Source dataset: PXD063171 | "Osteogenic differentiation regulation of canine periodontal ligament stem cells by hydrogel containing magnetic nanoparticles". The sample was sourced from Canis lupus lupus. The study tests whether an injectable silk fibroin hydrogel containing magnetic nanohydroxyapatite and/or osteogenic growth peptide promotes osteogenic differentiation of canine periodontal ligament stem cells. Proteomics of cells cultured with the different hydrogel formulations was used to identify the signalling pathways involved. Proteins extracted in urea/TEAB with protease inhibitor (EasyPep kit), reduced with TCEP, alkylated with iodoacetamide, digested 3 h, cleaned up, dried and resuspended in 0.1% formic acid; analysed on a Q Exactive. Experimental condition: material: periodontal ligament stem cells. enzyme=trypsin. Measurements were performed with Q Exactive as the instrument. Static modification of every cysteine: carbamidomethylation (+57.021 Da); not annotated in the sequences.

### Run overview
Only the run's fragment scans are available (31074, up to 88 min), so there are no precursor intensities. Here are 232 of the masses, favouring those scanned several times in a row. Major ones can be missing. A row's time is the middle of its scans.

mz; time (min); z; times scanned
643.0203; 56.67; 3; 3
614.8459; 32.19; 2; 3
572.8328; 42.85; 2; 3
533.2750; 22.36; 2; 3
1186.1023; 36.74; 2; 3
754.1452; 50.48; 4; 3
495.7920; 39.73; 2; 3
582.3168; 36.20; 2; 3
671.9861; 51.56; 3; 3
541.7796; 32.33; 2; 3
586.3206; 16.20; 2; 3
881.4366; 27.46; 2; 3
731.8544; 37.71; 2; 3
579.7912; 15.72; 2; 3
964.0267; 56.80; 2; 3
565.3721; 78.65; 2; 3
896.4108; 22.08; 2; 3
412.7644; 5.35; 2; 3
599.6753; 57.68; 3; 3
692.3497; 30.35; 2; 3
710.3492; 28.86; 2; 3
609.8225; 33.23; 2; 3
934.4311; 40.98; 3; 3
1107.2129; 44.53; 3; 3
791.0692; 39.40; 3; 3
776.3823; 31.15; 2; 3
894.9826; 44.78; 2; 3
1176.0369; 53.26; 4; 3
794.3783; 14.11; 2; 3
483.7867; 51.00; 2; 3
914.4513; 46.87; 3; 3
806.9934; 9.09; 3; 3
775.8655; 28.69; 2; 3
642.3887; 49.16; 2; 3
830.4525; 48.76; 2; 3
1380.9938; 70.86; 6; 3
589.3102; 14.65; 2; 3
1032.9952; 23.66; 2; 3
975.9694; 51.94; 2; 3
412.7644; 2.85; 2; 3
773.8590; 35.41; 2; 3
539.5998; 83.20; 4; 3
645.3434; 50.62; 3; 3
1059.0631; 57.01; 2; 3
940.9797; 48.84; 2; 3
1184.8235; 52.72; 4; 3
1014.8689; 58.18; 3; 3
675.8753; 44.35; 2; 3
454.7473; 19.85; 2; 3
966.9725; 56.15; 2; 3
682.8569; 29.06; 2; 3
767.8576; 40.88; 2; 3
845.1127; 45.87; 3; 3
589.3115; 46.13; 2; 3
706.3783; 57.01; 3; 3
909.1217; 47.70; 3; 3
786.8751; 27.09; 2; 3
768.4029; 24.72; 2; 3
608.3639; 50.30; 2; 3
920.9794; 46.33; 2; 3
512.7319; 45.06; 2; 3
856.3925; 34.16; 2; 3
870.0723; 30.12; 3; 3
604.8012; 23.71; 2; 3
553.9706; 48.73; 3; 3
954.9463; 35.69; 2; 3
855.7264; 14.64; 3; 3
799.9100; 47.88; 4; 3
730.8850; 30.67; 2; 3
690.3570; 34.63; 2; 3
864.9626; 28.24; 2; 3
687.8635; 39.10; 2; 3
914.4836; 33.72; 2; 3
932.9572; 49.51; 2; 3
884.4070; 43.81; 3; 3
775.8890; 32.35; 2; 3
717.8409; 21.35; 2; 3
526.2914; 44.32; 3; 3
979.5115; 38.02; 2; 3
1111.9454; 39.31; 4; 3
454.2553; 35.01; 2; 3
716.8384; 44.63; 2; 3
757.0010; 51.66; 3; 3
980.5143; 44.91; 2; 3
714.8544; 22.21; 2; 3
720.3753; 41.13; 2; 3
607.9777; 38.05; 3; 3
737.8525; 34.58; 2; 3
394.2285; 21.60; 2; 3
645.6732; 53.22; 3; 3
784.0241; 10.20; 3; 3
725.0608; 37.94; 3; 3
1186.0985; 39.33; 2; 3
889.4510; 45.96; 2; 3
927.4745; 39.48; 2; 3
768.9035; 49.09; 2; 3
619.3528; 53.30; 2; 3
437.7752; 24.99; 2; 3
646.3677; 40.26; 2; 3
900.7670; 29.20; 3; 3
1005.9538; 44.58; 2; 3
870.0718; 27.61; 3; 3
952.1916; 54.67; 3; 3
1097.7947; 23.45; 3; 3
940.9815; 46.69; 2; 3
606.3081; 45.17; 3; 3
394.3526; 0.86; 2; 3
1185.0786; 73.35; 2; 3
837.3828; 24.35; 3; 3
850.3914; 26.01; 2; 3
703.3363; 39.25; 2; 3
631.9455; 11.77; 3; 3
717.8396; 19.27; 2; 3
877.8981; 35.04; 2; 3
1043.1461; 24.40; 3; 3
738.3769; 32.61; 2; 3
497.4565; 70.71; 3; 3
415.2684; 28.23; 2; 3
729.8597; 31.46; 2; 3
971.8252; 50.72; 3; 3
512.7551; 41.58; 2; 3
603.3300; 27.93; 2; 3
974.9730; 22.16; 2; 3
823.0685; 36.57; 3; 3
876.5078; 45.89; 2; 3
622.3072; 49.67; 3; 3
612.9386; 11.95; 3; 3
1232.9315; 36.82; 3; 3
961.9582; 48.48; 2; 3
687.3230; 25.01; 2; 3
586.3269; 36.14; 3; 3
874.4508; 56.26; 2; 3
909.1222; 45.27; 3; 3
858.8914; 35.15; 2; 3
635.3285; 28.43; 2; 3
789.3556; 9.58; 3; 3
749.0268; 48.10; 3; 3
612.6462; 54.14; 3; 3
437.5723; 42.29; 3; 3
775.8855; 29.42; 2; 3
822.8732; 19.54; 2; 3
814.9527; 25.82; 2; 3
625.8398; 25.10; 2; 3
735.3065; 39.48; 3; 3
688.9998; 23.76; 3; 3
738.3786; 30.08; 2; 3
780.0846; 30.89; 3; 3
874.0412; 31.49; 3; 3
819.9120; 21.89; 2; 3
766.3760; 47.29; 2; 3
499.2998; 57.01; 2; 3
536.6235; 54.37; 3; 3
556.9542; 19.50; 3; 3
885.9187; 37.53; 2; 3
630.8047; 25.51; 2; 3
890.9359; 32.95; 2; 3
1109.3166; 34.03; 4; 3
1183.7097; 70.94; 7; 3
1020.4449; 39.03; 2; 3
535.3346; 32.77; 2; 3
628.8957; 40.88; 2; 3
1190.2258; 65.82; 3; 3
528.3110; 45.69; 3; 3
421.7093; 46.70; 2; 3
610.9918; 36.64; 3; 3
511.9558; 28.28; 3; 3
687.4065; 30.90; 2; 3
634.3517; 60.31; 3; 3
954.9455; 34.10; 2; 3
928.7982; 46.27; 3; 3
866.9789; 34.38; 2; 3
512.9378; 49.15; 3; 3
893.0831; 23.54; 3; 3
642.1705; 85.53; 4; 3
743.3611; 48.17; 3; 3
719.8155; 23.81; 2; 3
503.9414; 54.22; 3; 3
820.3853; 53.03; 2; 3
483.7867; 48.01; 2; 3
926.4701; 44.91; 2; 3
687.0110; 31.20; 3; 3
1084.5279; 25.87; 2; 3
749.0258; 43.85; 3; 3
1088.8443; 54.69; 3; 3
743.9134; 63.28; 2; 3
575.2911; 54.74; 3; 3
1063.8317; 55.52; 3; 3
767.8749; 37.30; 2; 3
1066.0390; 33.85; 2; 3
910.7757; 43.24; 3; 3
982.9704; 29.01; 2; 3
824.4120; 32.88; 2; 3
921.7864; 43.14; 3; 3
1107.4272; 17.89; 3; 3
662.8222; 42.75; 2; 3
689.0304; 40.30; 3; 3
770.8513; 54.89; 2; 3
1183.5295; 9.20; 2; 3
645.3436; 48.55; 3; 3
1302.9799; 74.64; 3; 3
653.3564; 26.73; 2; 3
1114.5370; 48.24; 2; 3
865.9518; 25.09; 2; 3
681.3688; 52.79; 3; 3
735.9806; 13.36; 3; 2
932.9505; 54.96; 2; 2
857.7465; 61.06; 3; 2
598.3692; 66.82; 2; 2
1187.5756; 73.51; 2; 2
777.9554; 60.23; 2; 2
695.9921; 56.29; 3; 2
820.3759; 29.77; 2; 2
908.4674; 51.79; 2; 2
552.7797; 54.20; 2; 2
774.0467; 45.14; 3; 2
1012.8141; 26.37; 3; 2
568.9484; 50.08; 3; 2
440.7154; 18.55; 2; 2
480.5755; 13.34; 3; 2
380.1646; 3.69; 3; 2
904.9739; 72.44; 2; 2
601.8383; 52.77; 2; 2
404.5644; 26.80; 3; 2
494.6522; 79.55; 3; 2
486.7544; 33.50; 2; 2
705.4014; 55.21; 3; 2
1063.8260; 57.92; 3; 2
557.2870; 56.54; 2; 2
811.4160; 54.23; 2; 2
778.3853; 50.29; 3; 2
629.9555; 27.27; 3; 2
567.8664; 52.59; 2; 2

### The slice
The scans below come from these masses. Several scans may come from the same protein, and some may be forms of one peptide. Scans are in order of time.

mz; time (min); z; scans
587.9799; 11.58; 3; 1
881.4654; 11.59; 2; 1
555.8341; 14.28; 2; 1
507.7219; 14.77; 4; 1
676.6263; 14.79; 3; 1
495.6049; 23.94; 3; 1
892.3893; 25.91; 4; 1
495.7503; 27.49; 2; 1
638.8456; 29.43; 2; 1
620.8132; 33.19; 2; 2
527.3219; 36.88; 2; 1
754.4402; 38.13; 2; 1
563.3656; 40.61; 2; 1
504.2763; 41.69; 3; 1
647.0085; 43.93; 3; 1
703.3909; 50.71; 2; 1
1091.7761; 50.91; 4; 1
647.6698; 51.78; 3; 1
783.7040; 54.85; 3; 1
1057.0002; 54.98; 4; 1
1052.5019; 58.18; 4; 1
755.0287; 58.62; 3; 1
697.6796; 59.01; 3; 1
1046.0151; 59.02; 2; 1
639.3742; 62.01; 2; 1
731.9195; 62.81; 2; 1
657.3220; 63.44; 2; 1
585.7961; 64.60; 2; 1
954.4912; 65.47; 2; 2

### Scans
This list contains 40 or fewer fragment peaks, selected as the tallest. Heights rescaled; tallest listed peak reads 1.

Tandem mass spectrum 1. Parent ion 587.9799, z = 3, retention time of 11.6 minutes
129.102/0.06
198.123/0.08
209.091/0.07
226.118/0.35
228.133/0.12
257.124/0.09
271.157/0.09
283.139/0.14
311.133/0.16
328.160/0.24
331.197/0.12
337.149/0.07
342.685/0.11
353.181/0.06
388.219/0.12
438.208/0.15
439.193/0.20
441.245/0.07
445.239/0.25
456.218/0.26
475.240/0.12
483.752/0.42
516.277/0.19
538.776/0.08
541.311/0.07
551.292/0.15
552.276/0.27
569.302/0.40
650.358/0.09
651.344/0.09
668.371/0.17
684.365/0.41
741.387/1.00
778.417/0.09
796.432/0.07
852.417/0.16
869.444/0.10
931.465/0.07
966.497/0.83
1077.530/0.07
Peak identities: y1-H2O 129.102, int QP-CO 198.123, int QP 226.118, int VQ 228.133, int QQ 257.124, int PQG 283.139, b3-NH3 311.133, b3 328.160, y3 331.197, y8 2+ 342.685, y4 388.219, b4-H2O 438.208, b4-NH3 439.193, int AQQI 441.245, y5 445.239, b4 456.218, y11-NH3 2+ 475.240, y11 2+ 483.752, y6 516.277, y12-H2O 2+ 538.776, a5 541.311, b5-H2O 551.292, b5-NH3 552.276, b5 569.302, b6-H2O 650.358, b6-NH3 651.344, b6 668.371, y8 684.365, y9 741.387, b7-H2O 778.417, b7 796.432, y10-NH3 852.417, y10 869.444, y11 966.497, y12-NH3 1077.530
Ranked matches:
* QAQQIVQPQGPAAGGPSK - confident, 99%
Source protein: Fibronectin (FN1, A0A8C0TDA8)

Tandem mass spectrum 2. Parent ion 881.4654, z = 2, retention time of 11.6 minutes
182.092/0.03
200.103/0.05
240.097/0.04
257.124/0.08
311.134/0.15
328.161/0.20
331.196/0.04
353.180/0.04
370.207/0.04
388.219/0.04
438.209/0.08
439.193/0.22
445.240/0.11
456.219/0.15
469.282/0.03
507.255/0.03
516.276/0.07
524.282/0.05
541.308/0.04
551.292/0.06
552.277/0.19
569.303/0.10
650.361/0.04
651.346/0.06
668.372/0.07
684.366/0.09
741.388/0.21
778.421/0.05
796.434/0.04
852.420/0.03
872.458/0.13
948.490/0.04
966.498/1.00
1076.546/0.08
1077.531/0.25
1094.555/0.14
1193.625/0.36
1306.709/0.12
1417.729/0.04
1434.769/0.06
Same neutral mass as scan 1, at another charge and at about the same time. Recurring here: that scan's b7, y3, y4, y5, y6, y8, y9 and y11.
Peak identities: b2-H2O 182.092, b2 200.103, int QQ 257.124, b3-NH3 311.134, b3 328.161, y3 331.196, y4-H2O 370.207, y4 388.219, b4-H2O 438.209, b4-NH3 439.193, y5 445.240, b4 456.219, y6 516.276, a5 541.308, b5-H2O 551.292, b5-NH3 552.277, b5 569.303, b6-H2O 650.361, b6-NH3 651.346, b6 668.372, y8 684.366, y9 741.388, b7-H2O 778.421, b7 796.434, y10-NH3 852.420, precursor-H2O 2+ 872.458, y11-H2O 948.490, y11 966.498, y12-H2O 1076.546, y12-NH3 1077.531, y12 1094.555, y13 1193.625, y14 1306.709, y15-NH3 1417.729, y15 1434.769
Ranked matches:
* QAQQIVQPQGPAAGGPSK - confident, 99%
Source protein: Fibronectin (FN1, A0A8C0TDA8)

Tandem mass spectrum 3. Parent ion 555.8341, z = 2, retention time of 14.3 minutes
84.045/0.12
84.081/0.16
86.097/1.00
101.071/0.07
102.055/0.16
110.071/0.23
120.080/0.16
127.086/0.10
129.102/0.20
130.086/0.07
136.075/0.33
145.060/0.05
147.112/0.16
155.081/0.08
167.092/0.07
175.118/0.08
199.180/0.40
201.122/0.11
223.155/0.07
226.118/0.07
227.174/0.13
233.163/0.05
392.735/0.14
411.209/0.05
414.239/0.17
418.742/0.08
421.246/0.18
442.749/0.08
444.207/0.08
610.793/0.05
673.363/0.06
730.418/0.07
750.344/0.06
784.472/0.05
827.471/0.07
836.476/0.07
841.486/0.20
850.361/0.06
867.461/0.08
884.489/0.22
Peak identities: Imm-K-NH3 84.081, Imm-L/I 86.097, int GP-CO 127.086, y1-H2O 129.102, y1-NH3 130.086, y1 147.112, int GP 155.081, a2 199.180, b2 227.174, y8 2+ 414.239, y9 2+ 442.749, y7 730.418, y8 827.471, y9-NH3 867.461, y9 884.489
Ranked matches:
* ILGPGLNK(+43.01)AGK - unlikely, 35%
Source protein: Ribosomal protein (RPL10A, A0A8C0SRI0), if the peptide is right

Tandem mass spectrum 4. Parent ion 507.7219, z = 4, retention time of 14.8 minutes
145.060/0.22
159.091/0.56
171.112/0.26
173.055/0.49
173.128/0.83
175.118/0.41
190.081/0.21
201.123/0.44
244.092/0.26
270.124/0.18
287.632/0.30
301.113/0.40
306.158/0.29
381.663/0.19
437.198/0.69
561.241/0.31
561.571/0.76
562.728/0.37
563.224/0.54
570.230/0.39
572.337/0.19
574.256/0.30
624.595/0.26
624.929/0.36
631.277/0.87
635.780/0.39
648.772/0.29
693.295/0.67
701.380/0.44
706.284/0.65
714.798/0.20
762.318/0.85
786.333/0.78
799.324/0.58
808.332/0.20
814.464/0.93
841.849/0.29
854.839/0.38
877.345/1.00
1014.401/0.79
Peak identities: -
Ranked matches: no confident match

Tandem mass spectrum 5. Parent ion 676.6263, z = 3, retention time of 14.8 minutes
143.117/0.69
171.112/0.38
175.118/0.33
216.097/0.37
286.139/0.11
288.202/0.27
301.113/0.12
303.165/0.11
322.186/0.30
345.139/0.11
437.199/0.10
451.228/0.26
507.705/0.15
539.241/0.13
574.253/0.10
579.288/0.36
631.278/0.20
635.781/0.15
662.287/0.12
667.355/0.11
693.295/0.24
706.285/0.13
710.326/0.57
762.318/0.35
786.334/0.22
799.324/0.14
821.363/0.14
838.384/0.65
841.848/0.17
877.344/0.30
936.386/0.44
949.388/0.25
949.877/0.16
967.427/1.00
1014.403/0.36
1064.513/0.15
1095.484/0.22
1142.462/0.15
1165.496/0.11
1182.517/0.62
Peak identities: -
Ranked matches: unidentified

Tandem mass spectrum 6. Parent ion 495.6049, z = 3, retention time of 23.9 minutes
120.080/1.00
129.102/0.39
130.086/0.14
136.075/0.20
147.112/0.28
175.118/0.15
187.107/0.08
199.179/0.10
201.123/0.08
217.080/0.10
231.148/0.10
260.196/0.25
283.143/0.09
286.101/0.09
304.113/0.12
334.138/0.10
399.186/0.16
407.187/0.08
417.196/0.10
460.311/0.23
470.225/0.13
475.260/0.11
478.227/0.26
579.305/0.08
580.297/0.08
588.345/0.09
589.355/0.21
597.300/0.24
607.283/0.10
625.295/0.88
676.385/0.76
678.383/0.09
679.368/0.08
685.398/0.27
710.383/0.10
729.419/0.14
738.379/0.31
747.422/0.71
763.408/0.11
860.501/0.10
Peak identities: Imm-F 120.080, y1-H2O 129.102, y1-NH3 130.086, Imm-Y 136.075, y1 147.112, int SL 201.123, int SE 217.080, y2 260.196, int SES-H2O 286.101, int SES 304.113, int DAF 334.138, b3 407.187, int SESL 417.196, y4 460.311, b4 478.227, y5 589.355, a5 597.300, b5-H2O 607.283, b5 625.295, y6 676.385, a6 710.383, b6 738.379, y7 747.422, y8 860.501
Ranked matches:
* KYDAFLASESLIK - confident, 99%
Source protein: Ribosomal protein (RPL10A, A0A8C0SRI0)

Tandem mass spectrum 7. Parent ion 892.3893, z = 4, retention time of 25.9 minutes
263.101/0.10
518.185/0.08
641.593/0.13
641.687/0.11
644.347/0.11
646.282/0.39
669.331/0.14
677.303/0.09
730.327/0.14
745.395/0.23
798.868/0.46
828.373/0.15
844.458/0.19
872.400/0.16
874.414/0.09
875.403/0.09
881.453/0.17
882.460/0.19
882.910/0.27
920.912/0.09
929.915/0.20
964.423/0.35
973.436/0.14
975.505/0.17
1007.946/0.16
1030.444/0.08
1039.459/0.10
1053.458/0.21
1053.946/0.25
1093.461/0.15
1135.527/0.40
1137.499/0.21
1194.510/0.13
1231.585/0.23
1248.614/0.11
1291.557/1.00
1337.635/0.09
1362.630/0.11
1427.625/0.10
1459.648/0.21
Peak identities: int DF 263.101, y12 2+ 646.282, b12 2+ 669.331, y6 677.303, y14 2+ 730.327, b15 2+ 798.868, b7 828.373, b16 2+ 872.400, b17-H2O 2+ 920.912, b17 2+ 929.915, y9 964.423, b18 2+ 973.436, b19 2+ 1053.458, y10 1093.461, b10-H2O 1135.527, b21 2+ 1137.499, y11 1194.510, y12 1291.557, b12 1337.635, y14 1459.648
Ranked matches:
* KPEDDKDPIDALSGDFDSCPAPTEASENTAEDK at M+2 - probable, 90%
Source protein: Calpastatin (CAST, A0A8C0N720)

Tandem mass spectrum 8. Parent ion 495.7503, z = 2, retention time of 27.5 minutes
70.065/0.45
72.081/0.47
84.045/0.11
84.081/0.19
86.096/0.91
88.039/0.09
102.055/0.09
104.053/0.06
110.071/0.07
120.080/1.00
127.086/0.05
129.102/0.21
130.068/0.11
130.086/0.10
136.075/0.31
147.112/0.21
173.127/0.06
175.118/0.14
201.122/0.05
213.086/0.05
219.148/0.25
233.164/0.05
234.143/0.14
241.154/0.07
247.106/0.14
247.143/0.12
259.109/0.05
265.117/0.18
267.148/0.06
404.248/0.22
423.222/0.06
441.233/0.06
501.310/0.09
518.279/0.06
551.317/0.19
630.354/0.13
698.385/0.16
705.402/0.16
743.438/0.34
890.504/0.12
Peak identities: Imm-E-H2O 84.045, Imm-K-NH3 84.081, Imm-L/I 86.096, a1 102.055, Imm-F 120.080, y1-H2O 129.102, y1-NH3 130.086, Imm-Y 136.075, y1 147.112, int LS-CO 173.127, int LS 201.122, y2 234.143, a2 265.117, y4 404.248, y5 551.317, y6 698.385
Ranked matches:
* EYFFGLSK - confident, 99%
Source protein: Platelet-activating factor acetylhydrolase (PLA2G7, Q28262)

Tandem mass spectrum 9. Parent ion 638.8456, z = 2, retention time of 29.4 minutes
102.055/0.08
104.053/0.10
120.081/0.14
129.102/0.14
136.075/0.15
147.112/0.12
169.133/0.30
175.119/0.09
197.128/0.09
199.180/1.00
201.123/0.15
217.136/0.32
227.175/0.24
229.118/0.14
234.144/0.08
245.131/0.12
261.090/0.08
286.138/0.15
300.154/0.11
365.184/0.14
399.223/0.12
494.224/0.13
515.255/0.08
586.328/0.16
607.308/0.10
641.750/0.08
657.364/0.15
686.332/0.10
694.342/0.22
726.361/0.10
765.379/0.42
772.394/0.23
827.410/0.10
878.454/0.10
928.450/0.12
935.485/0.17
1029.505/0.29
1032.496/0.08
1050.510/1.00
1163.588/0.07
Peak identities: Imm-E 102.055, Imm-M 104.053, y1-H2O 129.102, y1 147.112, a2 199.180, int SL 201.123, b2 227.175, int LN(+0.98) 229.118, y2 234.144, int EM 261.090, int LN(+0.98)G 286.138, y3 365.184, b4 399.223, y4 494.224, y5 607.308, y6 694.342, y7 765.379, y8 878.454, y9 935.485, y10-H2O 1032.496, y10 1050.510, y11 1163.588
Ranked matches:
* LLN(+0.98)GIASLEMSK - confident, 99%
Source protein: Leukocyte surface antigen CD47 (A1Z2X6)

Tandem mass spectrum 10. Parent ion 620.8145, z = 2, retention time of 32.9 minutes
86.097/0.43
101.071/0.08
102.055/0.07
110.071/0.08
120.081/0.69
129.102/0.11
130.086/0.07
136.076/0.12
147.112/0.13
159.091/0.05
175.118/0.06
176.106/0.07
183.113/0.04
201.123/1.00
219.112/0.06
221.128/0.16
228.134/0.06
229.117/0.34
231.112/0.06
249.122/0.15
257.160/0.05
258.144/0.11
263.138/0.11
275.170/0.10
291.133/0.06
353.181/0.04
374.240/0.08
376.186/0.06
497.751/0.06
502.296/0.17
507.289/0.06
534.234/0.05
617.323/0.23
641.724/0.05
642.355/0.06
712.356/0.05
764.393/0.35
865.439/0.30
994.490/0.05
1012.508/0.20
Peak identities: Imm-L/I 86.097, Imm-Q 101.071, Imm-F 120.081, y1-H2O 129.102, y1-NH3 130.086, y1 147.112, a2 201.123, int FT-CO 221.128, int VQ 228.134, b2 229.117, int FT-H2O 231.112, int FT 249.122, y2-H2O 257.160, y2-NH3 258.144, y2 275.170, y3 374.240, b3 376.186, y9-H2O 2+ 497.751, y5 502.296, y6 617.323, y7 764.393, y8 865.439, y9-H2O 994.490, y9 1012.508
Ranked matches:
* DIFTFDGAVQK - confident, 99%
Source protein: Leukocyte surface antigen CD47 (A1Z2X6)

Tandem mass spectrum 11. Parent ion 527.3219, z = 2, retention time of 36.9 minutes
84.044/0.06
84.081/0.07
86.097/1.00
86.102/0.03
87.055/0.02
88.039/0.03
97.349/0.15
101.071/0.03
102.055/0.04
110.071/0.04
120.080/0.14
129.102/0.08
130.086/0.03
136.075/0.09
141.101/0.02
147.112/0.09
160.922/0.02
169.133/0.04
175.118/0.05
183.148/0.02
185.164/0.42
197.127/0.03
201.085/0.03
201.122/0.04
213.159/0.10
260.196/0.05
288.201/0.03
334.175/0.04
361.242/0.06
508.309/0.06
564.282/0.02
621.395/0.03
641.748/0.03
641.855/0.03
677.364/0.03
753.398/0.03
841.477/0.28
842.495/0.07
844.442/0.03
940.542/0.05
Peak identities: Imm-K-NH3 84.081, Imm-L/I 86.097, Imm-F 120.080, y1-H2O 129.102, y1-NH3 130.086, Imm-Y 136.075, y1 147.112, a2 185.164, b2 213.159, y2 260.196, int GYI 334.175, y3 361.242, y4 508.309, y5 621.395, y7 841.477, y8 940.542
Ranked matches:
* IVGYIFTLK - confident, 99%
Source protein: Platelet-activating factor acetylhydrolase (PLA2G7, Q28262)

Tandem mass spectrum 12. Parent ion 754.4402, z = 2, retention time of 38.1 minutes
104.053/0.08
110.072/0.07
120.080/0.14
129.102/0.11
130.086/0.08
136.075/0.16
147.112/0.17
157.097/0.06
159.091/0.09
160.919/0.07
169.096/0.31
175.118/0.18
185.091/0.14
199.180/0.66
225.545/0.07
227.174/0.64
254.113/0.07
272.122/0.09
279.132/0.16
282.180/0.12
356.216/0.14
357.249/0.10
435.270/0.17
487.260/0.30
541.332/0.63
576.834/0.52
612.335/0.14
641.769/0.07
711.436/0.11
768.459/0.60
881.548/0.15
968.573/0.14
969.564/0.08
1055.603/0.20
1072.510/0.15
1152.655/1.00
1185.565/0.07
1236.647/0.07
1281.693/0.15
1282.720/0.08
Peak identities: y1-H2O 129.102, y1-NH3 130.086, y1 147.112, int PS-CO 157.097, int PS 185.091, a2 199.180, b2 227.174, int PSS-H2O 254.113, int PSS 272.122, b3 356.216, y3 357.249, y5 541.332, y12 2+ 576.834, y7 711.436, y8 768.459, y9 881.548, y10 968.573, y11 1055.603, y12 1152.655, y13 1281.693
Ranked matches:
* LLEPSSLGGIPSPIK - confident, 99%
Source protein: Mitochondrial import inner membrane translocase subunit TIM22 (TIMM22, A0A8C0PSV5)

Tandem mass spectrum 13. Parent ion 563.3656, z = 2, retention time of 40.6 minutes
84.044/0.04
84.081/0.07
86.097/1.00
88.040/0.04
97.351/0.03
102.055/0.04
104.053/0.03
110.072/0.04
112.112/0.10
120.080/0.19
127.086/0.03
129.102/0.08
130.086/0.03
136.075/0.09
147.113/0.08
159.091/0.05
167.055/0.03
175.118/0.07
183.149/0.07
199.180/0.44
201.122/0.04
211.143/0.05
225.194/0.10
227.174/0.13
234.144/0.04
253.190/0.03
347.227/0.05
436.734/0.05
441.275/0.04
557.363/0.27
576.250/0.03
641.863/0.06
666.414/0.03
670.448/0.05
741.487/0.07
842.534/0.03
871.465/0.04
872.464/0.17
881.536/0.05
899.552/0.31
Peak identities: Imm-K-NH3 84.081, Imm-L/I 86.097, y1-H2O 129.102, y1-NH3 130.086, y1 147.113, int LP-CO 183.149, a2 199.180, int LS 201.122, int LP 211.143, b2 227.174, y2 234.144, y3 347.227, y9-H2O 2+ 441.275, y5 557.363, b7 666.414, y6 670.448, y7 741.487, y8 842.534, y9-H2O 881.536, y9 899.552
Ranked matches:
* LLGTALPLLSK - confident, 99%
Source protein: MYB binding protein 1a (MYBBP1A, A0A8C0RN57)

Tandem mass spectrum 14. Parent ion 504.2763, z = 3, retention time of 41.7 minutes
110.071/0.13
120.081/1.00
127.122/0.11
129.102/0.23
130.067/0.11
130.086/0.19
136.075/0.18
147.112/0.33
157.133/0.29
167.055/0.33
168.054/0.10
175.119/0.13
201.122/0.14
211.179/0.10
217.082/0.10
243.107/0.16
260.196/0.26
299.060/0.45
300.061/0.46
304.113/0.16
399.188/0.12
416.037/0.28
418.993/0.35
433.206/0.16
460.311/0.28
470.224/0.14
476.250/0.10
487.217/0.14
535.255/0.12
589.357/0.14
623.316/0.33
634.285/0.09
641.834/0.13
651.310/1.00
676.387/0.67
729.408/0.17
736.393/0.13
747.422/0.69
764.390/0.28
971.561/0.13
Compared with scan 6, the neutral mass is about 26.01 Da heavier. Shared peaks include that scan's y1, y2, y4, y5, y6 and y7. Shifted by that mass: that scan's b3 to 433.206, b5 to 651.310, b6 to 764.390.
Peak identities: Imm-F 120.081, a1 127.122, y1-H2O 129.102, y1-NH3 130.086, Imm-Y 136.075, y1 147.112, int SL 201.122, int SE 217.082, y2 260.196, int SES 304.113, b3 433.206, y4 460.311, b4-NH3 487.217, y5 589.357, a5 623.316, b5-NH3 634.285, b5 651.310, y6 676.387, y7-H2O 729.408, y7 747.422, b6 764.390
Ranked matches:
* (+26.02)-KYDAFLASESLIK - likely, 80%
Source protein: Ribosomal protein (RPL10A, A0A8C0SRI0), if the peptide is right

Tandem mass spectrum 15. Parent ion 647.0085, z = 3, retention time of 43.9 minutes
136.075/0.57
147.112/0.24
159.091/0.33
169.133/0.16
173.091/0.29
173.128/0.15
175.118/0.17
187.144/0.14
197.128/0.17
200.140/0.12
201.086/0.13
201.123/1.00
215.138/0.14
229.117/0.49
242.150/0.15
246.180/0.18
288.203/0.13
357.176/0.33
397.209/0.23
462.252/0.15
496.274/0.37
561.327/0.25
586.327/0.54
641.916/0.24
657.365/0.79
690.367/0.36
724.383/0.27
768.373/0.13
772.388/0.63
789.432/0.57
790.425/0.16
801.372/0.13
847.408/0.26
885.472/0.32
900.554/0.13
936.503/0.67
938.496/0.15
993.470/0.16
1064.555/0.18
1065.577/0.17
Peak identities: a2 173.091, y1 175.118, b2 201.086, y2 288.203, b4 397.209, b5 496.274, y5 586.327, y6 657.365, b7 724.383, y7 772.388, y8 885.472, y9-H2O 938.496
Ranked matches:
* (+26.02)-SSPVVIDASTAIDAPSNLR - probable, 85%
Source protein: Fibronectin (FN1, A0A8C0TDA8)

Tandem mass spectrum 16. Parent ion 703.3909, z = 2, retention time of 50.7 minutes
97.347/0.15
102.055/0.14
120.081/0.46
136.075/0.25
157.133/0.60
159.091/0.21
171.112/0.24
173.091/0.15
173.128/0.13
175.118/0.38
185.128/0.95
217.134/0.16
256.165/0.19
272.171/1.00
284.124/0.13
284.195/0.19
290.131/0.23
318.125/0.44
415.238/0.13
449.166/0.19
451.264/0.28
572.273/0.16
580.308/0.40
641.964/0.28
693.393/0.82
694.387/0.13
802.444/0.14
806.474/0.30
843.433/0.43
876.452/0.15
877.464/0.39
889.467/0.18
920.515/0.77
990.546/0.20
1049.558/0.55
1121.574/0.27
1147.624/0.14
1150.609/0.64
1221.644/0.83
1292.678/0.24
Peak identities: Imm-E 102.055, Imm-Y 136.075, a2 157.133, int AT 173.091, y1 175.118, b2 185.128, b3 256.165, y3 451.264, y4 580.308, y5 693.393, precursor-H2O 2+ 694.387, y6 806.474, y7 920.515, y8 1049.558, y9 1150.609, y10 1221.644, y11 1292.678
Ranked matches:
* LAATENLLEYLR - confident, 99%
Source protein: MYB binding protein 1a (MYBBP1A, A0A8C0RN57)

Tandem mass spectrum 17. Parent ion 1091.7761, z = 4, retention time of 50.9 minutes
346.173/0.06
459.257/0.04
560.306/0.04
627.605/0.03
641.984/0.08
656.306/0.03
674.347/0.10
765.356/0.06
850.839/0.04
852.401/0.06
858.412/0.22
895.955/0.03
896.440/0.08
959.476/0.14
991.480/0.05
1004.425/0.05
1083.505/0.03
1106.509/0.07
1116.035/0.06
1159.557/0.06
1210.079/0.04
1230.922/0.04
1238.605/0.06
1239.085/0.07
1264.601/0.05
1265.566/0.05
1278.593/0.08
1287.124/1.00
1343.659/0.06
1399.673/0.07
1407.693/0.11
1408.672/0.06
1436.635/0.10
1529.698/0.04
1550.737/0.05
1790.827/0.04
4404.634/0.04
Peak identities: b3 346.173, b4 459.257, b5 560.306, b6 674.347, y23 3+ 858.412, y16 2+ 959.476, b9 991.480, b10 1106.509, y19 2+ 1116.035, y20 2+ 1159.557, y21 2+ 1210.079, y22 2+ 1238.605, b12 1264.601, y23-NH3 2+ 1278.593, y23 2+ 1287.124, y24 2+ 1343.659, y25 2+ 1407.693, b14 1436.635, b17 1790.827
Ranked matches:
* TPFITNPGYDTGN(+0.98)GIQLPGTSGQQPSVGQQMIFEEHGFRR at M+1 - probable, 90%
Source protein: Fibronectin (FN1, A0A8C0TDA8)

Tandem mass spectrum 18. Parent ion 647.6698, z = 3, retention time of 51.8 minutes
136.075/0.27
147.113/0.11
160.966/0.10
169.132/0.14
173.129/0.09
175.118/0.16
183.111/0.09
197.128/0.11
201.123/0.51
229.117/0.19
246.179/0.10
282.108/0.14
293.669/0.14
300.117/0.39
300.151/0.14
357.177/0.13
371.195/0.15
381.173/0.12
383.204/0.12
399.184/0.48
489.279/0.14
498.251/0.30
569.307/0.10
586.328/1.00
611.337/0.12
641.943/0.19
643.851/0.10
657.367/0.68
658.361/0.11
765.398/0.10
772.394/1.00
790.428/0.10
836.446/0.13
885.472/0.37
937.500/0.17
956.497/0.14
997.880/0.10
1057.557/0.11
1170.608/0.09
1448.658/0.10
Against scan 15, the neutral mass is about 1.98 Da heavier. Recurring here: scan 15's y1, y5, y6, y7 and y8. Shifted by that mass: scan 15's b4 to 399.184, b5 to 498.251.
Peak identities: int PV-CO 169.132, y1 175.118, int PV 197.128, int ID-CO 201.123, int ID 229.117, b3-H2O 282.108, y5 2+ 293.669, b3 300.117, int IDA 300.151, b4-H2O 381.173, b4 399.184, y4 489.279, b5 498.251, y5-NH3 569.307, y5 586.328, b6 611.337, y6 657.367, y7 772.394, y8 885.472, y9 956.497, y10 1057.557
Ranked matches:
* (+27.99)-SSPVVIDASTAIDAPSNLR - probable, 90%
Source protein: Fibronectin (FN1, A0A8C0TDA8)

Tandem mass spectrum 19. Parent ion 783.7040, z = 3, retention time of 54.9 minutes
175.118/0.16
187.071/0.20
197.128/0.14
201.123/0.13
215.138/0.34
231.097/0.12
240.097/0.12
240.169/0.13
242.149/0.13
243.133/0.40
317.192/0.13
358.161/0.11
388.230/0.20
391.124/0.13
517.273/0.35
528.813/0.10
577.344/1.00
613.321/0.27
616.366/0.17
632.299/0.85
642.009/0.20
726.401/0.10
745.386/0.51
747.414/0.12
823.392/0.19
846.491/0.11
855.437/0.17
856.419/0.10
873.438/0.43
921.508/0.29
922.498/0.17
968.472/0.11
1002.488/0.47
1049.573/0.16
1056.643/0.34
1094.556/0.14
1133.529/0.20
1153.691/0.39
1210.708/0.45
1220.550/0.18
Peak identities: y1 175.118, int GE 187.071, int EL-CO 215.138, b3 242.149, int EL 243.133, y3 317.192, int VEE 358.161, y4 388.230, y5 517.273, b6 613.321, y6 632.299, b7 726.401, y7 745.386, b8 855.437, y8-NH3 856.419, y8 873.438, y9 1002.488, y10 1133.529, y11 1220.550
Ranked matches:
* AAVEELLESGESMEQLDEAAAR at M+1 - confident, 99%
Source protein: Tubulin-specific chaperone C (A0A8C0Q930)

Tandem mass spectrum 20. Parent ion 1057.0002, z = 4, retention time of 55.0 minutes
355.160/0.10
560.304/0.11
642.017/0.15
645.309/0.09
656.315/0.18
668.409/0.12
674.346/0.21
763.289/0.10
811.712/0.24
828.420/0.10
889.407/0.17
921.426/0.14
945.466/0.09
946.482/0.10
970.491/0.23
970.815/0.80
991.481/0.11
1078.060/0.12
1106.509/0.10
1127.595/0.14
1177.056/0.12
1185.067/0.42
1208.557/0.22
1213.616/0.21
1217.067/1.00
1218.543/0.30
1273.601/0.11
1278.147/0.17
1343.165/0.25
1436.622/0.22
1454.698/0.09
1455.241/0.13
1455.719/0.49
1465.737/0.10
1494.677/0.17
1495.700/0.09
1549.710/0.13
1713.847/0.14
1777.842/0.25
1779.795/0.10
Peak identities: b5 560.304, y5 645.309, b6 674.346, y22 3+ 811.712, b8 828.420, y15 2+ 889.407, y7 921.426, b9 991.481, b10 1106.509, y22-CH4SO 2+ 1185.067, y22-NH3 2+ 1208.557, y22 2+ 1217.067, y23 2+ 1273.601, b14 1436.622, y12 1494.677, b15 1549.710, y15 1777.842
Ranked matches:
* TPFITNPGYDTGN(+0.98)GIQLPGTSGQQPSVGQQM(+15.99)IFEEHGFR at M+2 - probable, 90%
Source protein: Fibronectin (FN1, A0A8C0TDA8)

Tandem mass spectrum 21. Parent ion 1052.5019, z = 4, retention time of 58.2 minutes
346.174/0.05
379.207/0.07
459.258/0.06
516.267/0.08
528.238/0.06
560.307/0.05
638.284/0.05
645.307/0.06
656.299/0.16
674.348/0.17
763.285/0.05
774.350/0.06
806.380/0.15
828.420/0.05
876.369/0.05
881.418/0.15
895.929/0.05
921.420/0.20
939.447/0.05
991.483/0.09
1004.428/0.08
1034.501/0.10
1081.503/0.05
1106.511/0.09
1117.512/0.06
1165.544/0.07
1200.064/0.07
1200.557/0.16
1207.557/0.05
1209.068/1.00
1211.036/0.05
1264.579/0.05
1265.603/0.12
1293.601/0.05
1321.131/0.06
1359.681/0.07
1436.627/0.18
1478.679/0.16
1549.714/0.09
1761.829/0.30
Peak identities: b3 346.174, y3 379.207, b4 459.258, y4 516.267, int PGTSGQ 528.238, b5 560.307, y5 645.307, b6 674.348, y6 774.350, y22 3+ 806.380, b8 828.420, y15 2+ 881.418, y7 921.420, b9 991.483, y8 1034.501, y19 2+ 1081.503, b10 1106.511, y9 1165.544, y22-H2O 2+ 1200.064, y22-NH3 2+ 1200.557, b11 1207.557, y22 2+ 1209.068, b12 1264.579, y23 2+ 1265.603, y10 1293.601, y24-NH3 2+ 1321.131, b14 1436.627, y12 1478.679, b15 1549.714, y15 1761.829
Ranked matches:
* TPFITNPGYDTGN(+0.98)GIQLPGTSGQQPSVGQQMIFEEHGFR - probable, 90%
Source protein: Fibronectin (FN1, A0A8C0TDA8)

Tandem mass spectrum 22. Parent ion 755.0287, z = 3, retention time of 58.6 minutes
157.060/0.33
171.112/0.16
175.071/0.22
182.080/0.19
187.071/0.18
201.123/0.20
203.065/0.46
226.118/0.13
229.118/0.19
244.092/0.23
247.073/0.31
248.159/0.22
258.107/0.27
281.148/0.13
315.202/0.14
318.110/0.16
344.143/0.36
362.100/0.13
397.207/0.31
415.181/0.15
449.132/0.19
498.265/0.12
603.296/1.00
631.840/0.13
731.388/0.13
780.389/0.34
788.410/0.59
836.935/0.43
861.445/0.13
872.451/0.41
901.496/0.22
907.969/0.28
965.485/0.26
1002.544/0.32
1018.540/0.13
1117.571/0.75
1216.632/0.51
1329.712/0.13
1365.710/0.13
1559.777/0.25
Peak identities: int LG 171.112, a2 175.071, int DA 187.071, int LD-CO 201.123, b2 203.065, int LD 229.118, int DM 247.073, y2 248.159, int DAA 258.107, int MDA 318.110, int LDD 344.143, int DMD 362.100, int ALDD 415.181, b4 449.132, y5 603.296, y6 731.388, y14 2+ 780.389, y7 788.410, y15 2+ 836.935, y16 2+ 872.451, y8 901.496, y17 2+ 907.969, y18 2+ 965.485, y9 1002.544, y10 1117.571, y11 1216.632, y12 1329.712, y14 1559.777
Ranked matches:
* SDMDAALDDLVDTLGKPEETK - confident, 99%
Source protein: Calpastatin (CAST, A0A8C0N720)

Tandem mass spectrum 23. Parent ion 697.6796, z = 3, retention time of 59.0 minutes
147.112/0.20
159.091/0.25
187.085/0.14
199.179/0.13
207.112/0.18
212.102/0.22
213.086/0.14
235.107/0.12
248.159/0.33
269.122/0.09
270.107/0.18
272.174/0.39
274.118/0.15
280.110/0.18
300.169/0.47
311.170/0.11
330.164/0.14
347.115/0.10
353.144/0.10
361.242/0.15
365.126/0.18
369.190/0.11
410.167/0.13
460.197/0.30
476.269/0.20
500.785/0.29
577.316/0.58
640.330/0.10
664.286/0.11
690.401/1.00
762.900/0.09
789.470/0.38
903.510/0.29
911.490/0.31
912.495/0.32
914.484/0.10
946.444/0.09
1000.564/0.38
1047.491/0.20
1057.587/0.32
Peak identities: y1 147.112, Imm-W 159.091, int PN 212.102, int PD 213.086, y2 248.159, int GPN 269.122, int GPD 270.107, a2 272.174, b2 300.169, int PNV 311.170, int LTD 330.164, int WC 347.115, y3 361.242, int CFG 365.126, b3 460.197, y4 476.269, y9 2+ 500.785, y5 577.316, int PNVLTD 640.330, b5 664.286, y6 690.401, y7 789.470, y8 903.510, y9 1000.564, y10 1057.587
Ranked matches:
* IWCFGPDGTGPNVLTDITK - confident, 99%
Source protein: Elongation factor 2 (EEF2, A0A8C0MEW3)

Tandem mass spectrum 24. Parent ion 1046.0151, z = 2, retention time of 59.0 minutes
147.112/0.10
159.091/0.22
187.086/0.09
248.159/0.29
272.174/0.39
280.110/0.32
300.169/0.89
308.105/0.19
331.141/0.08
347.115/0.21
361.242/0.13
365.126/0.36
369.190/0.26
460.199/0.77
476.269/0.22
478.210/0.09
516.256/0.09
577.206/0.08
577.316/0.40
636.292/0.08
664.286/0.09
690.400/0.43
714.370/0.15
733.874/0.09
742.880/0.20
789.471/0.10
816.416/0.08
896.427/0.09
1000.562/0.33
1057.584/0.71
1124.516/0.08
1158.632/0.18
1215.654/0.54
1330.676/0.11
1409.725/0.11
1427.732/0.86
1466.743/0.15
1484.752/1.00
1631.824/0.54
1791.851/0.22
Same neutral mass as scan 23, in a different charge state and at about the same time. Shared peaks include scan 23's y2, y3, y4, y5, y6, y7, y9 and y10.
Peak identities: y1 147.112, Imm-W 159.091, y2 248.159, a2 272.174, int CF-CO 280.110, b2 300.169, int CF 308.105, int WC 347.115, y3 361.242, int CFG 365.126, b3 460.199, y4 476.269, y5 577.316, a5 636.292, b5 664.286, y6 690.400, y14 2+ 714.370, y15-H2O 2+ 733.874, y15 2+ 742.880, y7 789.471, y16 2+ 816.416, y17 2+ 896.427, y9 1000.562, y10 1057.584, y11 1158.632, y12 1215.654, y13 1330.676, y14-H2O 1409.725, y14 1427.732, y15-H2O 1466.743, y15 1484.752, y16 1631.824, y17 1791.851
Ranked matches:
* IWCFGPDGTGPNVLTDITK - confident, 99%
Source protein: Elongation factor 2 (EEF2, A0A8C0MEW3)

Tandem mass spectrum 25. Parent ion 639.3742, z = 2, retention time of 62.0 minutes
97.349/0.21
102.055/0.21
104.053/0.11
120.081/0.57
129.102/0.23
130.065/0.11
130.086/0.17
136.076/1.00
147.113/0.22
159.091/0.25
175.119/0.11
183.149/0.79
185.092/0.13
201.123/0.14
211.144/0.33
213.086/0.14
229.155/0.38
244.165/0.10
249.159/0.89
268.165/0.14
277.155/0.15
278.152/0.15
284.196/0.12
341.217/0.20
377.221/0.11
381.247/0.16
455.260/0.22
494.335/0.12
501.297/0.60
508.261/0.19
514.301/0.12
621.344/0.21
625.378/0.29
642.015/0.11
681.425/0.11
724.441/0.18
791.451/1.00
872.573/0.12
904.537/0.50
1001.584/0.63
Peak identities: Imm-M 104.053, y1-H2O 129.102, y1-NH3 130.086, Imm-Y 136.076, y1 147.113, int PL-CO 183.149, int PL 211.144, a2 249.159, int PLG 268.165, b2 277.155, y2 278.152, int LGL 284.196, y3 377.221, int PLGL 381.247, int PLGLL 494.335, y9 2+ 501.297, y4 508.261, y5 621.344, y7 791.451, y8 904.537, y9 1001.584
Ranked matches:
* LYPLGLLMVMK - confident, 99%
Source protein: CD320 molecule (CD320, A0A8I3Q758)

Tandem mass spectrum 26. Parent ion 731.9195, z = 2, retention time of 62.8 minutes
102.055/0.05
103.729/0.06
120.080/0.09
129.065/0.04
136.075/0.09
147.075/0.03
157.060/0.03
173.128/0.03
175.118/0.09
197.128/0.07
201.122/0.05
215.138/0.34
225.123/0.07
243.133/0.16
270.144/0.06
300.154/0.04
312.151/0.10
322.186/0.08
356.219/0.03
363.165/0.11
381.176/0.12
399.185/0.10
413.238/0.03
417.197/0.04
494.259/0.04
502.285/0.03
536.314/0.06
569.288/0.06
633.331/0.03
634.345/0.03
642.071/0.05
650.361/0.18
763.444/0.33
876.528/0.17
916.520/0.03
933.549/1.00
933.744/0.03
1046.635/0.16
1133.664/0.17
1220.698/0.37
Peak identities: a1 102.055, Imm-F 120.080, int LS-CO 173.128, y1 175.118, int LS 201.122, a2 215.138, b2-H2O 225.123, b2 243.133, b3-H2O 312.151, y2 322.186, b4-H2O 399.185, b4 417.197, y4 536.314, b6-H2O 569.288, y5-NH3 633.331, y5 650.361, y6 763.444, y7 876.528, y8-NH3 916.520, y8 933.549, y9 1046.635, y10 1133.664, y11 1220.698
Ranked matches:
* ELSSLGLLNTLFR - confident, 99%
Source protein: MYB binding protein 1a (MYBBP1A, A0A8C0RN57)

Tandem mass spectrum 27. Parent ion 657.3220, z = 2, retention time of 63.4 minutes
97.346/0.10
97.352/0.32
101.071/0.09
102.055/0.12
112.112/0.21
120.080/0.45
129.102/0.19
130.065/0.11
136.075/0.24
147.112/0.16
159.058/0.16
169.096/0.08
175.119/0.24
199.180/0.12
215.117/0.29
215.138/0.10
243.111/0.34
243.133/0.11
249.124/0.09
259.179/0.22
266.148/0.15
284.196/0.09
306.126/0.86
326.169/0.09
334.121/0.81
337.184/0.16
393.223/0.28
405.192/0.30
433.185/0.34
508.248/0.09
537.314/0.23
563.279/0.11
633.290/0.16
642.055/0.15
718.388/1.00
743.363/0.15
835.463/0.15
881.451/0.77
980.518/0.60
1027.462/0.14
Peak identities: -
Ranked matches: no reliable match

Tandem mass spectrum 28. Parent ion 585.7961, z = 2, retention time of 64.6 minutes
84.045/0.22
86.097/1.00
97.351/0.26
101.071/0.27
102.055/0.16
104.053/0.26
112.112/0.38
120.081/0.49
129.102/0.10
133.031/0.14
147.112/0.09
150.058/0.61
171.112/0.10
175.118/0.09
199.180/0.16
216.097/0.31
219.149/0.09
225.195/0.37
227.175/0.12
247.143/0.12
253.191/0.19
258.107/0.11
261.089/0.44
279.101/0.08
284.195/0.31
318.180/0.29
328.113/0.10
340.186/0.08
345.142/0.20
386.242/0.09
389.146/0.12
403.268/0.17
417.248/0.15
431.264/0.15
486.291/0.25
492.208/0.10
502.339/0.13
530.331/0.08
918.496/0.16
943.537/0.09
Peak identities: -
Ranked matches: no confident match

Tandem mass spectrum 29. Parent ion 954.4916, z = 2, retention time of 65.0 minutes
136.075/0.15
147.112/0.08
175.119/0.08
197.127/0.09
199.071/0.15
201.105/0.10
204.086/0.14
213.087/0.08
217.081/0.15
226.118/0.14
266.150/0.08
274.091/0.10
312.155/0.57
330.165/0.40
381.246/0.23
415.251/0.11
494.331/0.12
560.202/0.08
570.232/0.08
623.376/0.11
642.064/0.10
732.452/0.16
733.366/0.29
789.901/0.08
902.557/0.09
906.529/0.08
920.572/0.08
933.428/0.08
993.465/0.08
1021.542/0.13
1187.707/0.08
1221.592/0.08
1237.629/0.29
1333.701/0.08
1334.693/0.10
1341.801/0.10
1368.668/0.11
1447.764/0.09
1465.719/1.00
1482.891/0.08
Peak identities: y1 147.112, b2-H2O 199.071, b2 217.081, b3-H2O 312.155, b3 330.165, int PMSED 560.202, y13 2+ 733.366, y14 2+ 789.901, y8 906.529, y11 1237.629, y12 1368.668, y13 1465.719
Ranked matches:
* ESLLPMSEDFLLDALSK - confident, 99%
Source protein: Calpastatin (CAST, A0A8C0N720)

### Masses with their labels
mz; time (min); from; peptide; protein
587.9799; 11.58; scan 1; QAQQIVQPQGPAAGGPSK; FN1
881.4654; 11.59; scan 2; QAQQIVQPQGPAAGGPSK; FN1
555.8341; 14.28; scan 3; ILGPGLNK(+43.01)AGK (only a guess); RPL10A, if the peptide is right
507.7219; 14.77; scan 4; unassigned; -
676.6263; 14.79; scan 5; unassigned; -
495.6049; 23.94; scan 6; KYDAFLASESLIK; RPL10A
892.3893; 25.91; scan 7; KPEDDKDPIDALSGDFDSCPAPTEASENTAEDK at M+2; CAST
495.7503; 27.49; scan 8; EYFFGLSK; PLA2G7
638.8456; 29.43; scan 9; LLN(+0.98)GIASLEMSK; Leukocyte surface antigen CD47 (A1Z2X6)
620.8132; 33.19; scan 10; DIFTFDGAVQK; Leukocyte surface antigen CD47 (A1Z2X6)
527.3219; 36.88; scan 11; IVGYIFTLK; PLA2G7
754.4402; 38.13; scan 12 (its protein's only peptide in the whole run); LLEPSSLGGIPSPIK; TIMM22 (rests on one peptide)
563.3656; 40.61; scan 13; LLGTALPLLSK; MYBBP1A
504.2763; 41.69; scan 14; (+26.02)-KYDAFLASESLIK (uncertain); RPL10A, if the peptide is right
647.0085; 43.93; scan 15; (+26.02)-SSPVVIDASTAIDAPSNLR; FN1
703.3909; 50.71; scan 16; LAATENLLEYLR; MYBBP1A
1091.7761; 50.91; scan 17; TPFITNPGYDTGN(+0.98)GIQLPGTSGQQPSVGQQMIFEEHGFRR at M+1; FN1
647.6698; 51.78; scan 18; (+27.99)-SSPVVIDASTAIDAPSNLR; FN1
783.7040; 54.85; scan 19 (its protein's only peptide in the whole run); AAVEELLESGESMEQLDEAAAR at M+1; Tubulin-specific chaperone C (A0A8C0Q930) (rests on one peptide)
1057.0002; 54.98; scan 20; TPFITNPGYDTGN(+0.98)GIQLPGTSGQQPSVGQQM(+15.99)IFEEHGFR at M+2; FN1
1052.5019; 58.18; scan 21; TPFITNPGYDTGN(+0.98)GIQLPGTSGQQPSVGQQMIFEEHGFR; FN1
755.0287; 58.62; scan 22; SDMDAALDDLVDTLGKPEETK; CAST
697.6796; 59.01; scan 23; IWCFGPDGTGPNVLTDITK; EEF2
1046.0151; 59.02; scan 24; IWCFGPDGTGPNVLTDITK; EEF2
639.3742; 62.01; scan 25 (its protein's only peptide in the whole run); LYPLGLLMVMK; CD320 (rests on one peptide)
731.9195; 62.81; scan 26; ELSSLGLLNTLFR; MYBBP1A
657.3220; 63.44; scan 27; unassigned; -
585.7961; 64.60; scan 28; unassigned; -
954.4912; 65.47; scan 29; ESLLPMSEDFLLDALSK; CAST

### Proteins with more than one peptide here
- Scans 1, 2, 15, 17, 18, 20 and 21: 4 peptides of Fibronectin (FN1, A0A8C0TDA8). These scans cover residues 35-52, 1986-2004 and 2114-2153 of its 2443 residues.
- Scans 7, 22 and 29: 3 peptides of Calpastatin (CAST, A0A8C0N720). These scans cover residues 238-258, 591-607 and 733-765 of its 918 residues.
- Scans 8 and 11: 2 peptides of Platelet-activating factor acetylhydrolase (PLA2G7, Q28262). These scans cover residues 102-109 and 365-373 of its 444 residues.
- Scans 9 and 10: 2 peptides of Leukocyte surface antigen CD47 (A1Z2X6). These scans cover residues 64-74 and 91-102 of its 303 residues.
- Scans 13, 16 and 26: 3 peptides of MYB binding protein 1a (MYBBP1A, A0A8C0RN57). These scans cover residues 54-65, 311-321 and 1084-1096 of its 1346 residues.